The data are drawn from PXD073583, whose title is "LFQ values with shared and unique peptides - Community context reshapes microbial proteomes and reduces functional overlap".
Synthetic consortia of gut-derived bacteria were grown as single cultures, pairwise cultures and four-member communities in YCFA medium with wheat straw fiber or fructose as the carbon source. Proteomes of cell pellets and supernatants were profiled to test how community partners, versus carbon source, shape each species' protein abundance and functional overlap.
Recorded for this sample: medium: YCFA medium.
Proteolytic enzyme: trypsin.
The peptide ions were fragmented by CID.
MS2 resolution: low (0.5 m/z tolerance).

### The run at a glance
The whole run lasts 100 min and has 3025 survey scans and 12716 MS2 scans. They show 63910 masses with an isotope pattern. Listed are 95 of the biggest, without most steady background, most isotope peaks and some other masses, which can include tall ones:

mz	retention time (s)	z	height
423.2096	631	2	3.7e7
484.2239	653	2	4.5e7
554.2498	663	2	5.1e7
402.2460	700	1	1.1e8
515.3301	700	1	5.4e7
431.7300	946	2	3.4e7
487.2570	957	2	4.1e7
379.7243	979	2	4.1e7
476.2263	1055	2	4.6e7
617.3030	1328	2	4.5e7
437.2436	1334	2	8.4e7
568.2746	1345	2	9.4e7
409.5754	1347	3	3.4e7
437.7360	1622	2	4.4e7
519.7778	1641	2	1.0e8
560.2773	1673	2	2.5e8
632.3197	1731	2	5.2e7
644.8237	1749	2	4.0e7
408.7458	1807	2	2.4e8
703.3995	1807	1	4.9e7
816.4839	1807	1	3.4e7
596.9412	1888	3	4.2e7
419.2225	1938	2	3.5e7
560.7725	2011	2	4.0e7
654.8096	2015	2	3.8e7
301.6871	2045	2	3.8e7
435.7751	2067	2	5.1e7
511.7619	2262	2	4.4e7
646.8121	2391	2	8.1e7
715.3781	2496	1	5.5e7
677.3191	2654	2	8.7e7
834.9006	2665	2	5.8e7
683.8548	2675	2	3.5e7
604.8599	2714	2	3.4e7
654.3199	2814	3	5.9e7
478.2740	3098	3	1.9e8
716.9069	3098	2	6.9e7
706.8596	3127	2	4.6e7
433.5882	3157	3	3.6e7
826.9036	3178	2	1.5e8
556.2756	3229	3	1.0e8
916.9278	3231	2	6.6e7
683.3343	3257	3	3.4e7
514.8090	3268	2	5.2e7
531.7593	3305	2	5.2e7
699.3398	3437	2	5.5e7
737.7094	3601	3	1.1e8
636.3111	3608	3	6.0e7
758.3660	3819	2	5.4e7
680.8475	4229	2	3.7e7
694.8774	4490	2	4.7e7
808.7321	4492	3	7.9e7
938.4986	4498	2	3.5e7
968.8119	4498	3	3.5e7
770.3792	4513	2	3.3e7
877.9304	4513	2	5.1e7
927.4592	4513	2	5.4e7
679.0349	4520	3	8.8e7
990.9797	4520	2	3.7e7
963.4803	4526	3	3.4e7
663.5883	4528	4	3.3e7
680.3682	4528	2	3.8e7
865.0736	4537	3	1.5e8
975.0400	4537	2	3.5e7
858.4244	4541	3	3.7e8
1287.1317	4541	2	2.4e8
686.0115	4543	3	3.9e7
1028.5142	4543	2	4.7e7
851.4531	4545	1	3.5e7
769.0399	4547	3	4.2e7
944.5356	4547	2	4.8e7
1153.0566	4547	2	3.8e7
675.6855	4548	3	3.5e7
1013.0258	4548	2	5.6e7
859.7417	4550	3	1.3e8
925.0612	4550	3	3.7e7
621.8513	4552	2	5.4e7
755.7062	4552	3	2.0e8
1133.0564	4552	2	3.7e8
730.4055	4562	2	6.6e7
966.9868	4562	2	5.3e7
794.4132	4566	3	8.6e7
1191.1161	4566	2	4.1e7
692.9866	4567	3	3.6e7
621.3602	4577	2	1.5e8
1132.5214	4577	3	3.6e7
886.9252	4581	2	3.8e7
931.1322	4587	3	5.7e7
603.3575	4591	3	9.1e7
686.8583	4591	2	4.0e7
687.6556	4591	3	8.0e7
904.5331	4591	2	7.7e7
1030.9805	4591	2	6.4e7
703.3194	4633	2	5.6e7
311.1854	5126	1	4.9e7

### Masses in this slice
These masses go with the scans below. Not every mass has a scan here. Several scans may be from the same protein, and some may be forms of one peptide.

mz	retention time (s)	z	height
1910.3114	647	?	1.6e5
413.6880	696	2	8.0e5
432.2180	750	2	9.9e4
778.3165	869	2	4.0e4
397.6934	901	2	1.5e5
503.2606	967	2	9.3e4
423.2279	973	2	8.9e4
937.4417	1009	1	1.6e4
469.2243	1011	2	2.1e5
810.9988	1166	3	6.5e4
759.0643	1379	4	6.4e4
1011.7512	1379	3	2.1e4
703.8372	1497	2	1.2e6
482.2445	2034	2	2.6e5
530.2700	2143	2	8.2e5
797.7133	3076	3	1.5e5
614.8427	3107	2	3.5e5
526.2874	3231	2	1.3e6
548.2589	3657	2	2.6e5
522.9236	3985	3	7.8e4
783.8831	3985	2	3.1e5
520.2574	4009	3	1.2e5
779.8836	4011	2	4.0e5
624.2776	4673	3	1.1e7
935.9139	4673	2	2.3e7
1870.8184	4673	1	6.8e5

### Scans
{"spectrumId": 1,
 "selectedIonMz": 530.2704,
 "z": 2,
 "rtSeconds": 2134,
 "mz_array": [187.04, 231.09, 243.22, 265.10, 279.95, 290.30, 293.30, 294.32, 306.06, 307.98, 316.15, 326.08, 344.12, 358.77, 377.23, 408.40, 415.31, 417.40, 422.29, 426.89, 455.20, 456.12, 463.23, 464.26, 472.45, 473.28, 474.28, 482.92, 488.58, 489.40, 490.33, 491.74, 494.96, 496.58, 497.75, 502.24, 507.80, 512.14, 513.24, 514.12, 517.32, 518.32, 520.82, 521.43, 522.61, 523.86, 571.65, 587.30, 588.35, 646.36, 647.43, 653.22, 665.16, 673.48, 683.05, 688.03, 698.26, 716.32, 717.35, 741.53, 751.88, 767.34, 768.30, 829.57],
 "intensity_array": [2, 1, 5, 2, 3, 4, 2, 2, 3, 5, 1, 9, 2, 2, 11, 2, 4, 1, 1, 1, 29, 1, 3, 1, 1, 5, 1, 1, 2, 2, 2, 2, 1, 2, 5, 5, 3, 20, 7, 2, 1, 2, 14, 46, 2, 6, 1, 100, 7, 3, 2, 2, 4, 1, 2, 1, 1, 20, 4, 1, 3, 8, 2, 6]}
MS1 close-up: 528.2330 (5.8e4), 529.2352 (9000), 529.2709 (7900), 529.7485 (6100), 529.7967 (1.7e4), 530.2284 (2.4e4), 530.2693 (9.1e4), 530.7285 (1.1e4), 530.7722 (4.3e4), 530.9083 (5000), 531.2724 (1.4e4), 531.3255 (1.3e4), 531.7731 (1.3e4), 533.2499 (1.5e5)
Possible peptides:
* ETIEPLSDR	99%
Protein: DNA-directed RNA polymerase subunit beta' (rpoC, A0A1M5ZRN0, Butyrivibrio fibrisolvens)
Peaks accounted for: 290.30 is y2, 294.32 is y5(2+), 326.08 is b3-H2O, 377.23 is y3, 415.31 is y7(2+), 455.20 is b4-H2O, 456.12 is b4-H2O+i, 521.43 is parent-H2O(2+), 587.30 is y5, 588.35 is y5+i, 716.32 is y6, 717.35 is y6+i, 829.57 is y7

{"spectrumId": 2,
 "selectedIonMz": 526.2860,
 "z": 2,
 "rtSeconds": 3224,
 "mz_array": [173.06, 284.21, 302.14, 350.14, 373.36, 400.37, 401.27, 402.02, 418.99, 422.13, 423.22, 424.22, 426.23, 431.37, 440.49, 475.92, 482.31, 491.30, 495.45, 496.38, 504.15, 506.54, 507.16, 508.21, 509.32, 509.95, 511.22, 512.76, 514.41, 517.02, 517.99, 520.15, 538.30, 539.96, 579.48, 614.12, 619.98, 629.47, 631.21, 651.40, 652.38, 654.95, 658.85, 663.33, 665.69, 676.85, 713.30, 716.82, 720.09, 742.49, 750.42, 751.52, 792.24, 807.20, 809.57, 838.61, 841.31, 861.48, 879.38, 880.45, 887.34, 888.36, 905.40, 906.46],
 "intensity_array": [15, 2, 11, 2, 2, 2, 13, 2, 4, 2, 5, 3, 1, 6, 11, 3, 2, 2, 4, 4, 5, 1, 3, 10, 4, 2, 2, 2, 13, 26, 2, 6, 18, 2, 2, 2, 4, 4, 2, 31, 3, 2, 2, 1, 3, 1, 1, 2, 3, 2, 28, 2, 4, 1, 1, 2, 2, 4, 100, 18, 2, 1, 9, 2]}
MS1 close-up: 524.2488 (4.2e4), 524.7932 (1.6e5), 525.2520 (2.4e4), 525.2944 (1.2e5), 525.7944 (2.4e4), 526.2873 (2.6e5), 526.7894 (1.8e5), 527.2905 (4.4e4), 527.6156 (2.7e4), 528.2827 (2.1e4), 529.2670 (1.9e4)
Possible peptides:
* TAEVLDYIK	99%
Protein: DNA-directed RNA polymerase subunit beta' (rpoC, A0A1M5ZRN0, Butyrivibrio fibrisolvens)
Peaks accounted for: 173.06 is b2, 302.14 is b3, 401.27 is b4, 423.22 is y3, 440.49 is y7(2+), 475.92 is y8(2+), 496.38 is b5-H2O, 514.41 is b5, 517.02 is parent-H2O(2+), 538.30 is y4, 651.40 is y5, 652.38 is y5+i, 750.42 is y6, 751.52 is y6+i, 792.24 is b7, 861.48 is y7-H2O, 879.38 is y7, 880.45 is y7+i, 905.40 is b8, 906.46 is b8+i

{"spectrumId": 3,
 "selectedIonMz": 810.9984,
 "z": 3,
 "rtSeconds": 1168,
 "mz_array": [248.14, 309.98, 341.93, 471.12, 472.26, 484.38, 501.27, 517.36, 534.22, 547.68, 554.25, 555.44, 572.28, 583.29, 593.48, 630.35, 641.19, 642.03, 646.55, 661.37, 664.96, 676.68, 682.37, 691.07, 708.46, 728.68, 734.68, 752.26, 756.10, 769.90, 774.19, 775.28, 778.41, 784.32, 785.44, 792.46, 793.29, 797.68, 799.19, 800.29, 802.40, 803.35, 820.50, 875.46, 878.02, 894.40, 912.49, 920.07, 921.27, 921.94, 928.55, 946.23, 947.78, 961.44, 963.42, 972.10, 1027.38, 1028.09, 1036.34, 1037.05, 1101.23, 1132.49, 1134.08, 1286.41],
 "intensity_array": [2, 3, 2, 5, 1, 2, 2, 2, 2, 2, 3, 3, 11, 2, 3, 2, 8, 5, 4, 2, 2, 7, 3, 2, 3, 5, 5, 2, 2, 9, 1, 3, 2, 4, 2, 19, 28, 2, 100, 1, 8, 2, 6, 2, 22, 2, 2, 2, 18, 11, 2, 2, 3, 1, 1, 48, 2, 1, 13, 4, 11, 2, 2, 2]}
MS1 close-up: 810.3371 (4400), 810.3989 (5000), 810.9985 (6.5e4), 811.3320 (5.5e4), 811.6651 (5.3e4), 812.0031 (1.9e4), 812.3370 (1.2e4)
Possible peptides:
* ETEETSDTADAGDSKDADTEDTK	99%
Protein: AhpC/TSA family protein (SAMN02745229_03741, A0A1M6EJ78, Butyrivibrio fibrisolvens)
Peaks accounted for: 471.12 is b4-H2O, 472.26 is b4-H2O+i, 572.28 is b5-H2O, 641.19 is y12(2+), 676.68 is y13(2+), 708.46 is y6, 792.46 is b7, 820.50 is y16(2+), 878.02 is y17(2+), 912.49 is y18-H2O(2+), 920.07 is b18(2+), 921.27 is y18(2+), 972.10 is y19(2+), 1036.34 is y20(2+), 1101.23 is y21(2+), 1132.49 is b11-H2O

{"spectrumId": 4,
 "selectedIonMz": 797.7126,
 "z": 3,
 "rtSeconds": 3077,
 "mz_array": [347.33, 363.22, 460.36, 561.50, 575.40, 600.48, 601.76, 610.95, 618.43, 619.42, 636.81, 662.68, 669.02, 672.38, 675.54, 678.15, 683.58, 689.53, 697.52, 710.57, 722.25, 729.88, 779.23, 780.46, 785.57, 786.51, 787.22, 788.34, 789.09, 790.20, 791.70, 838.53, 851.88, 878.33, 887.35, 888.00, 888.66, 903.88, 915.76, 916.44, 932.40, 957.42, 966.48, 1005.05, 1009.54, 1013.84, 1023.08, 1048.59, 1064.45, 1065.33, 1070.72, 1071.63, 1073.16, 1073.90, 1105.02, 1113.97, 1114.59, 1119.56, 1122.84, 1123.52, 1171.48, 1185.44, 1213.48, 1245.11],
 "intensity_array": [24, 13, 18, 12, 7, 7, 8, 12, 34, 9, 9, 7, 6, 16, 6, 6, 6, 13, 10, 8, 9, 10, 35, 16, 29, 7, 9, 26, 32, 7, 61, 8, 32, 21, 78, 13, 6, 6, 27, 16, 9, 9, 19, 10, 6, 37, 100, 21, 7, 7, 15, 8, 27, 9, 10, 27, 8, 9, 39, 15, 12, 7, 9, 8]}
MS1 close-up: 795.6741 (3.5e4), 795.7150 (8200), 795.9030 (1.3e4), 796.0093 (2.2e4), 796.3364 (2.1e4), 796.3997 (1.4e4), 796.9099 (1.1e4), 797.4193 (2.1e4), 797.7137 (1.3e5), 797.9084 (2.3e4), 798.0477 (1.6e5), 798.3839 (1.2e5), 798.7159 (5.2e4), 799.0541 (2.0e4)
Possible peptides:
* YVELGHEDEVTADDEAGTITVK	99%
Protein: Glyceraldehyde-3-phosphate dehydrogenase (SAMN02745229_03712, A0A1M6EF42, Butyrivibrio fibrisolvens)
Peaks accounted for: 347.33 is y3, 460.36 is y4, 561.50 is y5, 600.48 is y6-H2O, 610.95 is y12(2+) or y17(3+), 618.43 is y6, 619.42 is y6+i, 636.81 is b11(2+), 672.38 is b12(2+) or y7-NH3, 689.53 is y7, 710.57 is y20(3+), 729.88 is b13(2+), 791.70 is parent-H2O(3+), 851.88 is b15(2+), 887.35 is b16(2+), 915.76 is y17(2+) or b17(2+), 957.42 is b18-H2O(2+), 966.48 is b18(2+), 1023.08 is b19(2+), 1048.59 is y10, 1065.33 is y20(2+), 1073.90 is b20(2+), 1119.56 is y11, 1122.84 is b21(2+), 1171.48 is b10

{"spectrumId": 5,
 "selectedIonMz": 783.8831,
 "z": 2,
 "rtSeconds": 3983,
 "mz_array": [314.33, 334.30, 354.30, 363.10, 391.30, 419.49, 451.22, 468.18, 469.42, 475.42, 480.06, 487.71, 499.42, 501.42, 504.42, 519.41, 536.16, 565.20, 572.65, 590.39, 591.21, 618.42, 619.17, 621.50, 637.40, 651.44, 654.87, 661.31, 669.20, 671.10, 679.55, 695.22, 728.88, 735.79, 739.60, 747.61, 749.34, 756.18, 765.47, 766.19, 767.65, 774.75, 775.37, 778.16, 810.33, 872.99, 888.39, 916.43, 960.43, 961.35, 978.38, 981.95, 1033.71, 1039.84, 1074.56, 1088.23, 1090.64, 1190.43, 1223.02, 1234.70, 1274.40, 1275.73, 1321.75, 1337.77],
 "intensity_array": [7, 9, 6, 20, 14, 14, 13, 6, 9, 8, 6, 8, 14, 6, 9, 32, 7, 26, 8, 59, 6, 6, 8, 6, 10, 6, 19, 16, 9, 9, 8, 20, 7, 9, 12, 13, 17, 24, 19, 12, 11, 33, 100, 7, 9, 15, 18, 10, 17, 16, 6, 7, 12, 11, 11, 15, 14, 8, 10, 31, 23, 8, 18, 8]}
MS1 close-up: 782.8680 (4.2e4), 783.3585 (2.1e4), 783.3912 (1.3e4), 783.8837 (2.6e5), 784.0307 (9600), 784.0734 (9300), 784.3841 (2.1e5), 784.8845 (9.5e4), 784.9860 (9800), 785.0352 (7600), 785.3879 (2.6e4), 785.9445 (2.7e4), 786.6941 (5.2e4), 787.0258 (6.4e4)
Possible peptides:
* YESLDALNAAWGTR	99%
Protein: Beta-galactosidase (SAMN02745229_03036, A0A1M6AUI4, Butyrivibrio fibrisolvens)
Peaks accounted for: 501.42 is y4-H2O, 519.41 is y4, 590.39 is y5, 591.21 is y5+i, 651.44 is a6, 661.31 is y6 or b6-H2O, 774.75 is parent-H2O(2+), 775.37 is y7, 888.39 is y8 or b8-H2O, 960.43 is b9-NH3, 1074.56 is y10, 1234.70 is b11, 1274.40 is y12 or b12-NH3

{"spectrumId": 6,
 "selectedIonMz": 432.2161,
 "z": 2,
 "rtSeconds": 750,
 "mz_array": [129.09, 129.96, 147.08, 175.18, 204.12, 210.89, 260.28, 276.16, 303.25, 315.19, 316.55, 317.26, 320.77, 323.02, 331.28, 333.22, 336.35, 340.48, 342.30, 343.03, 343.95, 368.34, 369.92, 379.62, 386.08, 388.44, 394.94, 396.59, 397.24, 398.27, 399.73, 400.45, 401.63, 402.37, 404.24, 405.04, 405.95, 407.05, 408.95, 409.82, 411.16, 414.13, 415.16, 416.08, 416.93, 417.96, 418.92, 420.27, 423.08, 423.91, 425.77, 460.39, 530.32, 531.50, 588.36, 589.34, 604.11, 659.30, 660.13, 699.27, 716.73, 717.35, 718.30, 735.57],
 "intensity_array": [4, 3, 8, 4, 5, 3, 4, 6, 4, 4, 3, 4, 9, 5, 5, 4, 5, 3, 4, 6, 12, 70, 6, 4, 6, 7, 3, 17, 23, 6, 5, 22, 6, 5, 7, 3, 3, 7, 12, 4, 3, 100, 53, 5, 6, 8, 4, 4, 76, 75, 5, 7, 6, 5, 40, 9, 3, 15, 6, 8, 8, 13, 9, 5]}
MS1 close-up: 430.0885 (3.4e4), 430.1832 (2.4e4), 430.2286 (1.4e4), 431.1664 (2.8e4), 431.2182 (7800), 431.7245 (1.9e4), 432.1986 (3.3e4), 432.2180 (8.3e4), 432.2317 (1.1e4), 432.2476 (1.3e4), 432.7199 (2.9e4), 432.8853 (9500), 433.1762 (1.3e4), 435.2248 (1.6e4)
Possible peptides:
* AGM[Oxidation]GAEAIK	90%
Protein: DNA-directed RNA polymerase subunit beta' (rpoC, A0A1M5ZRN0, Butyrivibrio fibrisolvens)
Peaks accounted for: 147.08 is y1, 260.28 is y2, 276.16 is b3, 315.19 is b4-H2O, 331.28 is y3, 333.22 is b4, 368.34 is y7(2+), 386.08 is b5-H2O, 396.59 is y8(2+), 404.24 is b5, 423.08 is parent-H2O(2+), 460.39 is y4, 588.36 is y6, 589.34 is y6+i, 699.27 is b8-H2O, 717.35 is b8

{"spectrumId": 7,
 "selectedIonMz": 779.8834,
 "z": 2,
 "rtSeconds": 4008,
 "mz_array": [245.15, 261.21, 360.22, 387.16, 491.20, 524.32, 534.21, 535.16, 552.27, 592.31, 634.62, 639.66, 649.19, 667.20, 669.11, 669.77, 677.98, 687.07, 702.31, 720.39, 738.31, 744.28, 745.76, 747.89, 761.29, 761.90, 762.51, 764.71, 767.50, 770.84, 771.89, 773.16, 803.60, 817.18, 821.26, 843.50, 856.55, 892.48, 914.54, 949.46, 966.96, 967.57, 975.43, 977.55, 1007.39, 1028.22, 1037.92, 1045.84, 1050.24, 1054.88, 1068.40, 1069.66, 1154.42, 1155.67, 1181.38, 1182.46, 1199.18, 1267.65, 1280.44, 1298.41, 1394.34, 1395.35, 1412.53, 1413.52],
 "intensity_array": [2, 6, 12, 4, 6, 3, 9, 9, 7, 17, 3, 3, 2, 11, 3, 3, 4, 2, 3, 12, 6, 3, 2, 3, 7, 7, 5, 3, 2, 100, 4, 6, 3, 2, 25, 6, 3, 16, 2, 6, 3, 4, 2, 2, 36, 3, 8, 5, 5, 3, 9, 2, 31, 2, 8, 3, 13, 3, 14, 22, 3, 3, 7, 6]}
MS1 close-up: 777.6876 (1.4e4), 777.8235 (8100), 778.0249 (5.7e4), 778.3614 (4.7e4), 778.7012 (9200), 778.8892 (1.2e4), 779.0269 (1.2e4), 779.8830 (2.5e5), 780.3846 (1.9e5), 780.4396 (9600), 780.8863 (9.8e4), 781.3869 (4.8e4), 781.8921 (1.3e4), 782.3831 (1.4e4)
Possible peptides:
* FGSLFDATQTMVNK	99%
Protein: Glyceraldehyde-3-phosphate dehydrogenase (SAMN02745229_03712, A0A1M6EF42, Butyrivibrio fibrisolvens)
Peaks accounted for: 261.21 is y2, 360.22 is y3, 387.16 is b4-H2O, 491.20 is y4, 524.32 is a5, 534.21 is b5-H2O, 552.27 is b5, 592.31 is y5, 649.19 is b6-H2O, 667.20 is b6, 677.98 is y12(2+), 702.31 is y6-H2O, 720.39 is y6, 738.31 is b7, 770.84 is parent-H2O(2+), 821.26 is y7 or b8-H2O, 892.48 is y8, 949.46 is b9-H2O, 1007.39 is y9, 1068.40 is b10, 1154.42 is y10, 1181.38 is b11-H2O, 1199.18 is b11, 1267.65 is y11, 1280.44 is b12-H2O, 1298.41 is b12, 1412.53 is b13, 1413.52 is b13+i

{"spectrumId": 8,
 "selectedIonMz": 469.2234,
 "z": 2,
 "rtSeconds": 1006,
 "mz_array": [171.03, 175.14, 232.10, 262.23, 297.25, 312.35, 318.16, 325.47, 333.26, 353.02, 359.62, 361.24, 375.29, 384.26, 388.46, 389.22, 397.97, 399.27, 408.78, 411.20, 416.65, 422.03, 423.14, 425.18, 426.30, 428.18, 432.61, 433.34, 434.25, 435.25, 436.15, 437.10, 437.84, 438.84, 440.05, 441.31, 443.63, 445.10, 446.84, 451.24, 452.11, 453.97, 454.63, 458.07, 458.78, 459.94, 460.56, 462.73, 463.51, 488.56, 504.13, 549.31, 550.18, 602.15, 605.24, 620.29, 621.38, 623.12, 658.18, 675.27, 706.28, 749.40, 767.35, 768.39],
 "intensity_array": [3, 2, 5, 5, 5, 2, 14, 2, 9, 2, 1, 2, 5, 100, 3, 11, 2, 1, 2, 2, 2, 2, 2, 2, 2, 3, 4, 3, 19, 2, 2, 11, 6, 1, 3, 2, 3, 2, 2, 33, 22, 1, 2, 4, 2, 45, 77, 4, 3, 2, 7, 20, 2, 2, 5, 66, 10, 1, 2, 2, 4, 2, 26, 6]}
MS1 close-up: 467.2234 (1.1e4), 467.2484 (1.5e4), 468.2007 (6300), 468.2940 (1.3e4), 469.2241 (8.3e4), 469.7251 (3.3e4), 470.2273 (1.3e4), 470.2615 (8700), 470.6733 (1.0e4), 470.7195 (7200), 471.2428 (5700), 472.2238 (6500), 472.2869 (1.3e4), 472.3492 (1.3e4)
Possible peptides:
* GLM[Oxidation]ADTTGR	99%
Protein: DNA-directed RNA polymerase subunit beta' (rpoC, A0A1M5ZRN0, Butyrivibrio fibrisolvens)
Peaks accounted for: 171.03 is b2, 175.14 is y1, 232.10 is y2, 318.16 is b3, 333.26 is y3, 361.24 is a4, 384.26 is y7(2+), 389.22 is b4, 434.25 is y4, 435.25 is y4+i, 460.56 is parent-H2O(2+), 504.13 is b5, 549.31 is y5, 550.18 is y5+i, 605.24 is b6, 620.29 is y6, 621.38 is y6+i, 706.28 is b7, 749.40 is y7-H2O, 767.35 is y7, 768.39 is y7+i

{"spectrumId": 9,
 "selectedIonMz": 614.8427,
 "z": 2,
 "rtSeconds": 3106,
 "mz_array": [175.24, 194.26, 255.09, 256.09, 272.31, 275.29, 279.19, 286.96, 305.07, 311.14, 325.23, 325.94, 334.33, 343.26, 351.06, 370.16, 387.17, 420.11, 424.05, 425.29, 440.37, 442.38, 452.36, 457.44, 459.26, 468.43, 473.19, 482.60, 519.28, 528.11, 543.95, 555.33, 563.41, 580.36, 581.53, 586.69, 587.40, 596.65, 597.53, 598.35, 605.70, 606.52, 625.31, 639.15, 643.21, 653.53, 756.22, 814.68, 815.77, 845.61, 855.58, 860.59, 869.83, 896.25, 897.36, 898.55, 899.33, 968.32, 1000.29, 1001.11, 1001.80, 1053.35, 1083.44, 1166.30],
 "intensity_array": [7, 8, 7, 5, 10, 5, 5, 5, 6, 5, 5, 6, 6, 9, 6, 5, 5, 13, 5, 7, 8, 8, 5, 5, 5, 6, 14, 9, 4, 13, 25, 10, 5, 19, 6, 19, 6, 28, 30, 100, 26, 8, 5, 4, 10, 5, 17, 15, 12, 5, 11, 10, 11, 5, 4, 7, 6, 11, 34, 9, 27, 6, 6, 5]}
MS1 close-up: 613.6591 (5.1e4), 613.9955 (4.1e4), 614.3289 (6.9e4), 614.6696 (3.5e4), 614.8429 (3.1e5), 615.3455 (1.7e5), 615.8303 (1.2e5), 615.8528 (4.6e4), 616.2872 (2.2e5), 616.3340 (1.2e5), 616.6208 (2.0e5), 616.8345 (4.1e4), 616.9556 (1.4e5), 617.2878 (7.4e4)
Possible peptides:
* VEDADIIVLNK	80%
* other	20%
Protein: Glycerate dehydrogenase (SAMN02745229_01275, A0A1M5X405, Butyrivibrio fibrisolvens), if the peptide is right
Peaks accounted for: 325.94 is b3-H2O, 387.17 is a4, 473.19 is y4, 605.70 is parent-H2O(2+), 625.31 is b6-H2O, 643.21 is b6, 756.22 is b7, 855.58 is b8, 968.32 is b9, 1000.29 is y9, 1001.11 is y9+i

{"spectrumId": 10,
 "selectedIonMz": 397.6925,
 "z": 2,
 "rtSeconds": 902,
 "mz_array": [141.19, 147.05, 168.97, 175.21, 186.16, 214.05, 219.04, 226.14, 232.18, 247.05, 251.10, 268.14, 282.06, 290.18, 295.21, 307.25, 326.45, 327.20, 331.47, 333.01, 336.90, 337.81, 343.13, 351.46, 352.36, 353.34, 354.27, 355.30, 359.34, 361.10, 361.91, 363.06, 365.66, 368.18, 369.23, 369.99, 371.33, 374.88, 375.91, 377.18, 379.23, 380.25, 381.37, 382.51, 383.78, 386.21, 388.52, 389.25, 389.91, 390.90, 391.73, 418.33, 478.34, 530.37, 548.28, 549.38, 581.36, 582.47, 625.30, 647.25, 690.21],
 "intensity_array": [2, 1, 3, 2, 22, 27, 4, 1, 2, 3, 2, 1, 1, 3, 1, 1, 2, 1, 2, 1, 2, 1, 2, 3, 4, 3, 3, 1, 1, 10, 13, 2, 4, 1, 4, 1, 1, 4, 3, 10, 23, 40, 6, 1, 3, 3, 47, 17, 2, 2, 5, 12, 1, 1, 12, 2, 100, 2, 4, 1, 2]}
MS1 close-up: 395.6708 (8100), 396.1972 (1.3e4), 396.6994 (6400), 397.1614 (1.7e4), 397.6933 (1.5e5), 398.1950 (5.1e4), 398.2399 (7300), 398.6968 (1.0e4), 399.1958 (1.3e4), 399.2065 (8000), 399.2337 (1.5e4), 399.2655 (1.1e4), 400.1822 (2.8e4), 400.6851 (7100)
Possible peptides:
* NVYGEGR	70%
* other	30%
Protein: Beta-galactosidase (SAMN02745229_03036, A0A1M6AUI4, Butyrivibrio fibrisolvens), if the peptide is right
Peaks accounted for: 186.16 is a2, 214.05 is b2, 361.10 is y3, 377.18 is b3, 388.52 is parent-H2O(2+), 418.33 is y4, 581.36 is y5, 582.47 is y5+i

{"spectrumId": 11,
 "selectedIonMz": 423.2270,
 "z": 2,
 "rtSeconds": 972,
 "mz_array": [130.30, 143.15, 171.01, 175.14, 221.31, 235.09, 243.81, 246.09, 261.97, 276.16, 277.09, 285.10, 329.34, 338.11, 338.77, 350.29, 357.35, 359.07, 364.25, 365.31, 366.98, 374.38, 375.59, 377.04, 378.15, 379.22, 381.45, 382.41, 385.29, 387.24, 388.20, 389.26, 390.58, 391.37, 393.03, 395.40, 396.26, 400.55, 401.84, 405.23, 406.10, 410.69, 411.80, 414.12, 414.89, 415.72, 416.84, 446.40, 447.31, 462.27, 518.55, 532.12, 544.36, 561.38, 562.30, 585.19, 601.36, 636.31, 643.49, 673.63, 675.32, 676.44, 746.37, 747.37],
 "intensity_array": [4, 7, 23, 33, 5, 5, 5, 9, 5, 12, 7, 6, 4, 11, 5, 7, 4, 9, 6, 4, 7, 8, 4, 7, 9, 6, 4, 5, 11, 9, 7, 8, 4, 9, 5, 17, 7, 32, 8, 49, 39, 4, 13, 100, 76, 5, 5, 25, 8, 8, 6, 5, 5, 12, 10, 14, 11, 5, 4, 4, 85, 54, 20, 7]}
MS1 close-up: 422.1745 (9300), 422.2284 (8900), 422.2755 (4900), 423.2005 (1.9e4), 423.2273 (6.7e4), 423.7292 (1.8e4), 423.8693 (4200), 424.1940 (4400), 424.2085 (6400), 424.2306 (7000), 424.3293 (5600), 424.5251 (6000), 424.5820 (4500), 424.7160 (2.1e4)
Possible peptides:
* VANDGLTR	99%
Protein: Lipoprotein (E7101_13790, A0A9D5S8L4, Xylanibacter ruminicola)
Peaks accounted for: 143.15 is a2, 171.01 is b2, 175.14 is y1, 276.16 is y2, 285.10 is b3, 338.11 is y6(2+), 389.26 is y3, 414.12 is parent-H2O(2+), 446.40 is y4, 447.31 is y4+i, 544.36 is y5-NH3, 561.38 is y5, 675.32 is y6, 746.37 is y7, 747.37 is y7+i

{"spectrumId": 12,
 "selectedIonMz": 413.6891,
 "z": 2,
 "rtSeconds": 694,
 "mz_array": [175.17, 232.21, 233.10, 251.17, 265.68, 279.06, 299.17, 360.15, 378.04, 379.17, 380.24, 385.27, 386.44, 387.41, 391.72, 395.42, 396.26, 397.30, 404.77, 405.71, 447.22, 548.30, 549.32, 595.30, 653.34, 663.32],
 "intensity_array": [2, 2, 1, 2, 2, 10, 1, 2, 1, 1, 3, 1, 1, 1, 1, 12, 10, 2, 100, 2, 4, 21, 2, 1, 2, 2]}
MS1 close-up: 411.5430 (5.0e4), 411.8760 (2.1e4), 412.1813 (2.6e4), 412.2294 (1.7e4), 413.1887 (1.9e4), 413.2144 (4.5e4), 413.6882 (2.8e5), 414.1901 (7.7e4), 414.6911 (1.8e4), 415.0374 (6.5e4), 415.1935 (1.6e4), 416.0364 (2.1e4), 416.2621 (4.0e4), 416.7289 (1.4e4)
Possible peptides:
* YDTSQGR	99%
Protein: Glyceraldehyde-3-phosphate dehydrogenase (SAMN02745229_03712, A0A1M6EF42, Butyrivibrio fibrisolvens)
Peaks accounted for: 175.17 is y1, 251.17 is a2, 279.06 is b2, 380.24 is b3, 404.77 is parent-H2O(2+), 447.22 is y4, 548.30 is y5, 549.32 is y5+i, 595.30 is b5

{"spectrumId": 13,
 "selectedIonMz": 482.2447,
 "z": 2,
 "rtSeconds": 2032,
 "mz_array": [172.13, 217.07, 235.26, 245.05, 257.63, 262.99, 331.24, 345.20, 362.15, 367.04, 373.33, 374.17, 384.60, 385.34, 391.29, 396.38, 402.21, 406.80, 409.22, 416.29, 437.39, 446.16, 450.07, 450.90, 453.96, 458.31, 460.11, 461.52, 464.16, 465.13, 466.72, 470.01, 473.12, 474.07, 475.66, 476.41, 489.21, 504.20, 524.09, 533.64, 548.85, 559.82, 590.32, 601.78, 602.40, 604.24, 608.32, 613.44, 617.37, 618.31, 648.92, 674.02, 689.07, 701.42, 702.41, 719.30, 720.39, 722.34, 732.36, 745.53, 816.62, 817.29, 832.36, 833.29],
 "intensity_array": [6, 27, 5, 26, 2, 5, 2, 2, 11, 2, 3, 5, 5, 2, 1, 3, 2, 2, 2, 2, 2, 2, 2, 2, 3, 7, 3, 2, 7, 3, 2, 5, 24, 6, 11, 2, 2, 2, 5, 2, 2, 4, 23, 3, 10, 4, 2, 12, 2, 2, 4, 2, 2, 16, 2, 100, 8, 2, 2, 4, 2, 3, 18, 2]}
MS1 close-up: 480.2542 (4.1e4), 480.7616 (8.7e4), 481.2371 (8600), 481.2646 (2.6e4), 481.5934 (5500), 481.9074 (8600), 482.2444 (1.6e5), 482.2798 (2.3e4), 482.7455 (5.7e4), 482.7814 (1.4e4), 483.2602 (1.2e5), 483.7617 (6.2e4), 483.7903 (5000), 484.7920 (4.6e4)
Possible peptides:
* MLEDISQK	98%
Protein: Beta-galactosidase (SAMN02745229_03036, A0A1M6AUI4, Butyrivibrio fibrisolvens)
Peaks accounted for: 217.07 is a2, 245.05 is b2, 345.20 is y3-NH3, 362.15 is y3, 374.17 is b3, 458.31 is y4-NH3, 473.12 is parent-H2O(2+), 489.21 is b4, 590.32 is y5, 602.40 is b5, 719.30 is y6, 720.39 is y6+i, 817.29 is b7, 832.36 is y7, 833.29 is y7+i

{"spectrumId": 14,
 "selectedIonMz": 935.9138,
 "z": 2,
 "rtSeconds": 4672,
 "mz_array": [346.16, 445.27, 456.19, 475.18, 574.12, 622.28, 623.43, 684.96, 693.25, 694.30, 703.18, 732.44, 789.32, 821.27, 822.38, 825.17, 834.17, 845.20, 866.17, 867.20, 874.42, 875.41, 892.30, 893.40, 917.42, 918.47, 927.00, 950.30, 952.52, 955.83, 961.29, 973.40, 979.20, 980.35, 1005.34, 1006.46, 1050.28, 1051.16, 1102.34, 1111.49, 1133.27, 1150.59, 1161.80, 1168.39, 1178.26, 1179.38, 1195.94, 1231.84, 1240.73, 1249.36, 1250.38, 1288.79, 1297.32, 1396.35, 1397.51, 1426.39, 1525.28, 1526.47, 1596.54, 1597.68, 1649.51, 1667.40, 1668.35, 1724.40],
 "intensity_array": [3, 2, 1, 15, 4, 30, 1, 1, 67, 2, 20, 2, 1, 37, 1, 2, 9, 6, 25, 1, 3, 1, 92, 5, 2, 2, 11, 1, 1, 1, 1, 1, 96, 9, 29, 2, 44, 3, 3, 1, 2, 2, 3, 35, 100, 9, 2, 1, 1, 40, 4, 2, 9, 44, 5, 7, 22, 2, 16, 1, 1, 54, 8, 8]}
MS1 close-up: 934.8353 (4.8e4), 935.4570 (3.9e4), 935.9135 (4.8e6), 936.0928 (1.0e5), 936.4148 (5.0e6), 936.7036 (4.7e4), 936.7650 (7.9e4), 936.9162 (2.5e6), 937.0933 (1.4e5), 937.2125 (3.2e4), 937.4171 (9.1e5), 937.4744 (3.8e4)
Possible peptides:
* EEWEEYIAQAFEAAGQ	99%
Protein: AhpC/TSA family protein (SAMN02745229_03741, A0A1M6EJ78, Butyrivibrio fibrisolvens)
Peaks accounted for: 346.16 is y4, 475.18 is y5, 574.12 is b4, 622.28 is y6, 623.43 is y6+i, 693.25 is y7, 694.30 is y7+i, 703.18 is b5, 821.27 is y8, 822.38 is y8+i, 866.17 is b6, 867.20 is b6+i, 874.42 is y9-H2O, 875.41 is y9-H2O+i, 892.30 is y9, 893.40 is y9+i, 927.00 is parent-H2O(2+), 979.20 is b7, 980.35 is b7+i, 1005.34 is y10, 1006.46 is y10+i, 1050.28 is b8, 1051.16 is b8+i, 1168.39 is y11, 1178.26 is b9, 1179.38 is b9+i, 1249.36 is b10, 1250.38 is b10+i, 1297.32 is y12, 1396.35 is b11, 1397.51 is b11+i, 1426.39 is y13, 1525.28 is b12, 1526.47 is b12+i, 1596.54 is b13, 1597.68 is b13+i, 1667.40 is b14, 1668.35 is b14+i

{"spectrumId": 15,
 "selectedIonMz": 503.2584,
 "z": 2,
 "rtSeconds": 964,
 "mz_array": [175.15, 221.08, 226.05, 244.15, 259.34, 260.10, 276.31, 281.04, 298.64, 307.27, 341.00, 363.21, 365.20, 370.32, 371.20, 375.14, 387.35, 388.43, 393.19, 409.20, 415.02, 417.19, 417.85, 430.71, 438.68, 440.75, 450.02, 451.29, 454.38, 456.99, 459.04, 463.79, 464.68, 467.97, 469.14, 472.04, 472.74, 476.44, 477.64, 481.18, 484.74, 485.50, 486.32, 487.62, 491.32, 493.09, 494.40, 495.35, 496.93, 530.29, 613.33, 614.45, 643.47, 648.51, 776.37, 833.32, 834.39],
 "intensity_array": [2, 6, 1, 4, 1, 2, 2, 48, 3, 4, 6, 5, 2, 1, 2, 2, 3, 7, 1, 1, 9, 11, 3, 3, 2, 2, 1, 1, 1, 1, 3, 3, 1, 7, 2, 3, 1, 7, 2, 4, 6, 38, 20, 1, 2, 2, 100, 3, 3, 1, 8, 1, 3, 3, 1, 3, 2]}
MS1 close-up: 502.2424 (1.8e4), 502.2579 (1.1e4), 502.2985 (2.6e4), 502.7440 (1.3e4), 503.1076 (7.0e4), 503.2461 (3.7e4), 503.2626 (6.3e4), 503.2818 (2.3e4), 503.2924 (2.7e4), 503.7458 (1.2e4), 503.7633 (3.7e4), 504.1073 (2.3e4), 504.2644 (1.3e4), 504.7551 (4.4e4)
Possible peptides:
* ATGYHLSTR	99%
Protein: DNA-directed RNA polymerase subunit beta' (rpoC, A0A1M5ZRN0, Butyrivibrio fibrisolvens)
Peaks accounted for: 175.15 is y1, 276.31 is y2, 307.27 is y5(2+), 363.21 is y3, 365.20 is a4, 375.14 is b4-H2O, 417.19 is y7(2+), 494.40 is parent-H2O(2+), 613.33 is y5, 614.45 is y5+i, 643.47 is b6, 833.32 is y7, 834.39 is y7+i

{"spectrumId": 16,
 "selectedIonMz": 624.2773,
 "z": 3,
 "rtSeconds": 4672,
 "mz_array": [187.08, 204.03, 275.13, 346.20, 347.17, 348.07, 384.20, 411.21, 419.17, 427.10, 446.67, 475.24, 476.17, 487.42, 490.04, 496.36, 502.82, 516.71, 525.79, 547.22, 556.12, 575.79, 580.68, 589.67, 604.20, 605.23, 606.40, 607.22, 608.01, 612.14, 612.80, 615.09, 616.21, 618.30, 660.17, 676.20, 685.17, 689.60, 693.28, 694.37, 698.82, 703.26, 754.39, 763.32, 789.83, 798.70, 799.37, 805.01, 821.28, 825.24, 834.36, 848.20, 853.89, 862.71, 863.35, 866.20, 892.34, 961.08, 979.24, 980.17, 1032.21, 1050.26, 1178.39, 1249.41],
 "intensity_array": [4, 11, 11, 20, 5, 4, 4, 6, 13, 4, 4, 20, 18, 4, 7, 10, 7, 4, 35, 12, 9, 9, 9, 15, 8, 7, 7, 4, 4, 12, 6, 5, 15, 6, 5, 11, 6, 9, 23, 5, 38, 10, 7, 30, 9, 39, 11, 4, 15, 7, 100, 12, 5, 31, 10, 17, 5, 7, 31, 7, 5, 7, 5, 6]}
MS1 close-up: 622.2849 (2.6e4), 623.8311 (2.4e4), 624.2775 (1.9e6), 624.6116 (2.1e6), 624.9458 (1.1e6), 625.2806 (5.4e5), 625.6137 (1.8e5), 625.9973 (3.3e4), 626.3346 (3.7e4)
Same neutral mass as scan 14, at another charge and at about the same time. Shared peaks include that scan's b8, b9, b10, y4, y5, y7, y8 and y9.
Possible peptides:
* EEWEEYIAQAFEAAGQ	99%
Protein: AhpC/TSA family protein (SAMN02745229_03741, A0A1M6EJ78, Butyrivibrio fibrisolvens)
Peaks accounted for: 187.08 is y2-NH3, 204.03 is y2, 275.13 is y3, 346.20 is y4, 427.10 is b3-H2O, 475.24 is y5, 516.71 is b8-H2O(2+), 525.79 is b8(2+), 556.12 is b4-H2O, 580.68 is b9-H2O(2+), 589.67 is b9(2+), 604.20 is y6-H2O, 616.21 is b10-H2O(2+), 618.30 is parent-H2O(3+), 676.20 is y7-NH3, 685.17 is b5-H2O, 693.28 is y7, 694.37 is y7+i, 698.82 is b11(2+), 703.26 is b5, 754.39 is b12-H2O(2+), 763.32 is b12(2+), 789.83 is b13-H2O(2+), 798.70 is b13(2+), 821.28 is y8, 834.36 is b14(2+), 848.20 is b6-H2O, 853.89 is b15-H2O(2+), 862.71 is b15(2+), 866.20 is b6, 892.34 is y9, 979.24 is b7, 980.17 is b7+i, 1050.26 is b8, 1178.39 is b9, 1249.41 is b10

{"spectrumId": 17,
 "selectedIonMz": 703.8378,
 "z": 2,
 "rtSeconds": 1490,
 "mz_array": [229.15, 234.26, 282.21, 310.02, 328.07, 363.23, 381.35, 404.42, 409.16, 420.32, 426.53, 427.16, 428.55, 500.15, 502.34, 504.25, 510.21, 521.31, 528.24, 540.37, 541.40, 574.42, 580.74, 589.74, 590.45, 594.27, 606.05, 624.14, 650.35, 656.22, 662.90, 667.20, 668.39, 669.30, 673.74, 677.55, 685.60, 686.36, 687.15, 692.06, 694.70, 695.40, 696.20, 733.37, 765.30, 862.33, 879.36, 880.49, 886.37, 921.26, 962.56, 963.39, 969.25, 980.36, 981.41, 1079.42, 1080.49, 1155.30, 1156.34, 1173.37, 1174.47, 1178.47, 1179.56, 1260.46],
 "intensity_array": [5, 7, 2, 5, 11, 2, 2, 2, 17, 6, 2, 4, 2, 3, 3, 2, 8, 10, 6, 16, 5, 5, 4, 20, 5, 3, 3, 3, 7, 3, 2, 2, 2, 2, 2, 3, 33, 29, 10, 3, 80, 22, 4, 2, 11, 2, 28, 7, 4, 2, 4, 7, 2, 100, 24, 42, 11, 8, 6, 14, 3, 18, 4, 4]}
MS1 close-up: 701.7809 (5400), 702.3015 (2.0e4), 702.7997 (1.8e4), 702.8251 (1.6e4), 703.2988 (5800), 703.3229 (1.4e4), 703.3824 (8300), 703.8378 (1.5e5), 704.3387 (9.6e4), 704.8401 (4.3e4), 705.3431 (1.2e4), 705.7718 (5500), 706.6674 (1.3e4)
Possible peptides:
* EVVVTNDETGESK	99%
Protein: DNA-directed RNA polymerase subunit beta' (rpoC, A0A1M5ZRN0, Butyrivibrio fibrisolvens)
Peaks accounted for: 229.15 is b2, 234.26 is y2, 310.02 is b3-H2O, 328.07 is b3, 363.23 is y3, 409.16 is b4-H2O, 420.32 is y4, 427.16 is b4, 500.15 is a5, 504.25 is y5-NH3, 510.21 is b5-H2O, 521.31 is y5, 528.24 is b5, 540.37 is y10(2+), 589.74 is y11(2+), 624.14 is b6-H2O, 650.35 is y6, 694.70 is parent-H2O(2+), 765.30 is y7, 862.33 is y8-NH3, 879.36 is y8, 880.49 is y8+i, 886.37 is b8, 963.39 is y9-NH3, 969.25 is b9-H2O, 980.36 is y9, 981.41 is y9+i, 1079.42 is y10, 1080.49 is y10+i, 1173.37 is b11, 1174.47 is b11+i, 1178.47 is y11, 1179.56 is y11+i

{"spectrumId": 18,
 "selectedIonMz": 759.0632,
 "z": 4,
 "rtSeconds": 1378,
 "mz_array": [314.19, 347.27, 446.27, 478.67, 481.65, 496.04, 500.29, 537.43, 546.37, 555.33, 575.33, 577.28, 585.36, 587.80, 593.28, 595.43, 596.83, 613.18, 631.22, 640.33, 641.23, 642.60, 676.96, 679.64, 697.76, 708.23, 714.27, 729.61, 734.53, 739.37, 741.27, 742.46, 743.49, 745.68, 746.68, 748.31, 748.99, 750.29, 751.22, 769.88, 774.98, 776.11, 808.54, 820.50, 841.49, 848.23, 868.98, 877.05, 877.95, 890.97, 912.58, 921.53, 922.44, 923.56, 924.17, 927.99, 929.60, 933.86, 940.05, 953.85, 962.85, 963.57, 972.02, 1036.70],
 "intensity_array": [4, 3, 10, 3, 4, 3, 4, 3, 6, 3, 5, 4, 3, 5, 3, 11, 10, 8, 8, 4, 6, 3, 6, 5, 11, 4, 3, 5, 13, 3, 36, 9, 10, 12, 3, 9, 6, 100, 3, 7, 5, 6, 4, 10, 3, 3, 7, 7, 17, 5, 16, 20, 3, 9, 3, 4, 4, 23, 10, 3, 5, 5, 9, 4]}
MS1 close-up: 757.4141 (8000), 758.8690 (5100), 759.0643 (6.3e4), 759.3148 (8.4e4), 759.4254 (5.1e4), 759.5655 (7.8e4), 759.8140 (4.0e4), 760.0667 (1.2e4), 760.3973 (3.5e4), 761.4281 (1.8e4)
Compared with scan 3, the neutral mass is about 602.25 Da heavier. The peaks in common include that scan's y6, y16(2+), y17(2+), y18(2+) and y19(2+).
Possible peptides:
* TDEEKETEETSDTADAGDSKDADTEDTK	99%
Protein: AhpC/TSA family protein (SAMN02745229_03741, A0A1M6EJ78, Butyrivibrio fibrisolvens)
Peaks accounted for: 593.28 is y5, 596.83 is b10(2+), 697.76 is b12(2+), 708.23 is y6, 734.53 is y14(2+) or y21(3+), 748.31 is b13(2+), 769.88 is y15(2+), 820.50 is y16(2+), 841.49 is b15(2+), 877.95 is y17(2+), 912.58 is y18-H2O(2+), 921.53 is y18(2+), 940.05 is y26(3+), 972.02 is y19(2+)

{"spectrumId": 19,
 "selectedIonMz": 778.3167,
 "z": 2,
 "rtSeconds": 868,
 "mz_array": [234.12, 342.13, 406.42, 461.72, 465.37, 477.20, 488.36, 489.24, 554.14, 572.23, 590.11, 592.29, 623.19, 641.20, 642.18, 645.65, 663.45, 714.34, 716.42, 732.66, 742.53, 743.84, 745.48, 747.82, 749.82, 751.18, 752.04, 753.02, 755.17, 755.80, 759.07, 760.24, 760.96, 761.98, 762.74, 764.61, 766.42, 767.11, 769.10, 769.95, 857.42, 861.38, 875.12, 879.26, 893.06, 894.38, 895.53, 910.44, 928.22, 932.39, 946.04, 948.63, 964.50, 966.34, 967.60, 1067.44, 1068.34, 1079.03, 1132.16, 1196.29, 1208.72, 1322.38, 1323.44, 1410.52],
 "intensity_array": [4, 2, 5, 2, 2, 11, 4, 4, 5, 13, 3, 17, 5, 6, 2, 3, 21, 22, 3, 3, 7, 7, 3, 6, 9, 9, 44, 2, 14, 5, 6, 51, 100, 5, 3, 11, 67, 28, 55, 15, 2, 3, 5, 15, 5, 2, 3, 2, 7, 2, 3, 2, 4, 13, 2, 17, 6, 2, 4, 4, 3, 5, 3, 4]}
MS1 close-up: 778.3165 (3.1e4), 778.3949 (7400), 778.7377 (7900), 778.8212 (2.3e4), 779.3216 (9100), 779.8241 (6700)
Possible peptides:
* ETEETSDTADAGDSK	99%
Protein: AhpC/TSA family protein (SAMN02745229_03741, A0A1M6EJ78, Butyrivibrio fibrisolvens)
Peaks accounted for: 234.12 is y2, 342.13 is b3-H2O, 477.20 is y5, 572.23 is b5-H2O, 592.29 is y6, 663.45 is y13(2+) or y7, 769.10 is parent-H2O(2+), 861.38 is y9-H2O, 879.26 is y9, 964.50 is b9, 966.34 is y10, 1067.44 is y11, 1068.34 is y11+i, 1322.38 is b13, 1323.44 is b13+i

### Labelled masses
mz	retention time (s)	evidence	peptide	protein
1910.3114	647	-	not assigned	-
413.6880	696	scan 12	YDTSQGR	Glyceraldehyde-3-phosphate dehydrogenase (A0A1M6EF42)
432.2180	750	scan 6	AGM[Oxidation]GAEAIK	rpoC
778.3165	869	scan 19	ETEETSDTADAGDSK	AhpC/TSA family protein (A0A1M6EJ78)
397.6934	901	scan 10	NVYGEGR (uncertain)	Beta-galactosidase (A0A1M6AUI4), if the peptide is right
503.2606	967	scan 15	ATGYHLSTR	rpoC
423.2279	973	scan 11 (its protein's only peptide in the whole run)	VANDGLTR	Lipoprotein (A0A9D5S8L4) (rests on one peptide)
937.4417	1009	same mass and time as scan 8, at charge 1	GLM[Oxidation]ADTTGR	rpoC
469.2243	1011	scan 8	GLM[Oxidation]ADTTGR	rpoC
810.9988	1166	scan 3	ETEETSDTADAGDSKDADTEDTK	AhpC/TSA family protein (A0A1M6EJ78)
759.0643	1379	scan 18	TDEEKETEETSDTADAGDSKDADTEDTK	AhpC/TSA family protein (A0A1M6EJ78)
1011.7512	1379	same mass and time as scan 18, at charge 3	TDEEKETEETSDTADAGDSKDADTEDTK	AhpC/TSA family protein (A0A1M6EJ78)
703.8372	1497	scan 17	EVVVTNDETGESK	rpoC
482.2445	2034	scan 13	MLEDISQK	Beta-galactosidase (A0A1M6AUI4)
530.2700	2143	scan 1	ETIEPLSDR	rpoC
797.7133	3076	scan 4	YVELGHEDEVTADDEAGTITVK	Glyceraldehyde-3-phosphate dehydrogenase (A0A1M6EF42)
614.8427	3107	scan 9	VEDADIIVLNK (uncertain)	Glycerate dehydrogenase (A0A1M5X405), if the peptide is right
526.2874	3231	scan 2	TAEVLDYIK	rpoC
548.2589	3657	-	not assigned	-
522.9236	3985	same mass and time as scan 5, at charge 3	YESLDALNAAWGTR	Beta-galactosidase (A0A1M6AUI4)
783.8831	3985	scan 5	YESLDALNAAWGTR	Beta-galactosidase (A0A1M6AUI4)
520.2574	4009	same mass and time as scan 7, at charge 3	FGSLFDATQTMVNK	Glyceraldehyde-3-phosphate dehydrogenase (A0A1M6EF42)
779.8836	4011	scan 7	FGSLFDATQTMVNK	Glyceraldehyde-3-phosphate dehydrogenase (A0A1M6EF42)
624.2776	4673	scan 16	EEWEEYIAQAFEAAGQ	AhpC/TSA family protein (A0A1M6EJ78)
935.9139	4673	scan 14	EEWEEYIAQAFEAAGQ	AhpC/TSA family protein (A0A1M6EJ78)
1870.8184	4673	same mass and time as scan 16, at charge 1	EEWEEYIAQAFEAAGQ	AhpC/TSA family protein (A0A1M6EJ78)

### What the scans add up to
- Scans 1, 2, 6, 8, 15 and 17: 6 peptides of DNA-directed RNA polymerase subunit beta' (rpoC, A0A1M5ZRN0, Butyrivibrio fibrisolvens). These scans cover residues 190-198, 635-652, 748-756, 837-845 and 997-1009 of its 1242 residues.
- Scans 3, 14, 16, 18 and 19: 4 peptides of AhpC/TSA family protein (SAMN02745229_03741, A0A1M6EJ78, Butyrivibrio fibrisolvens). These scans cover residues 40-67 and 380-395 of its 395 residues.
- Scans 4, 7 and 12: 3 peptides of Glyceraldehyde-3-phosphate dehydrogenase (SAMN02745229_03712, A0A1M6EF42, Butyrivibrio fibrisolvens). These scans cover residues 47-75 and 295-308 of its 343 residues.
- Scans 5 and 13: 2 peptides of Beta-galactosidase (SAMN02745229_03036, A0A1M6AUI4, Butyrivibrio fibrisolvens). These scans cover residues 176-189 and 427-434 of its 686 residues. Scan 10 may belong here too.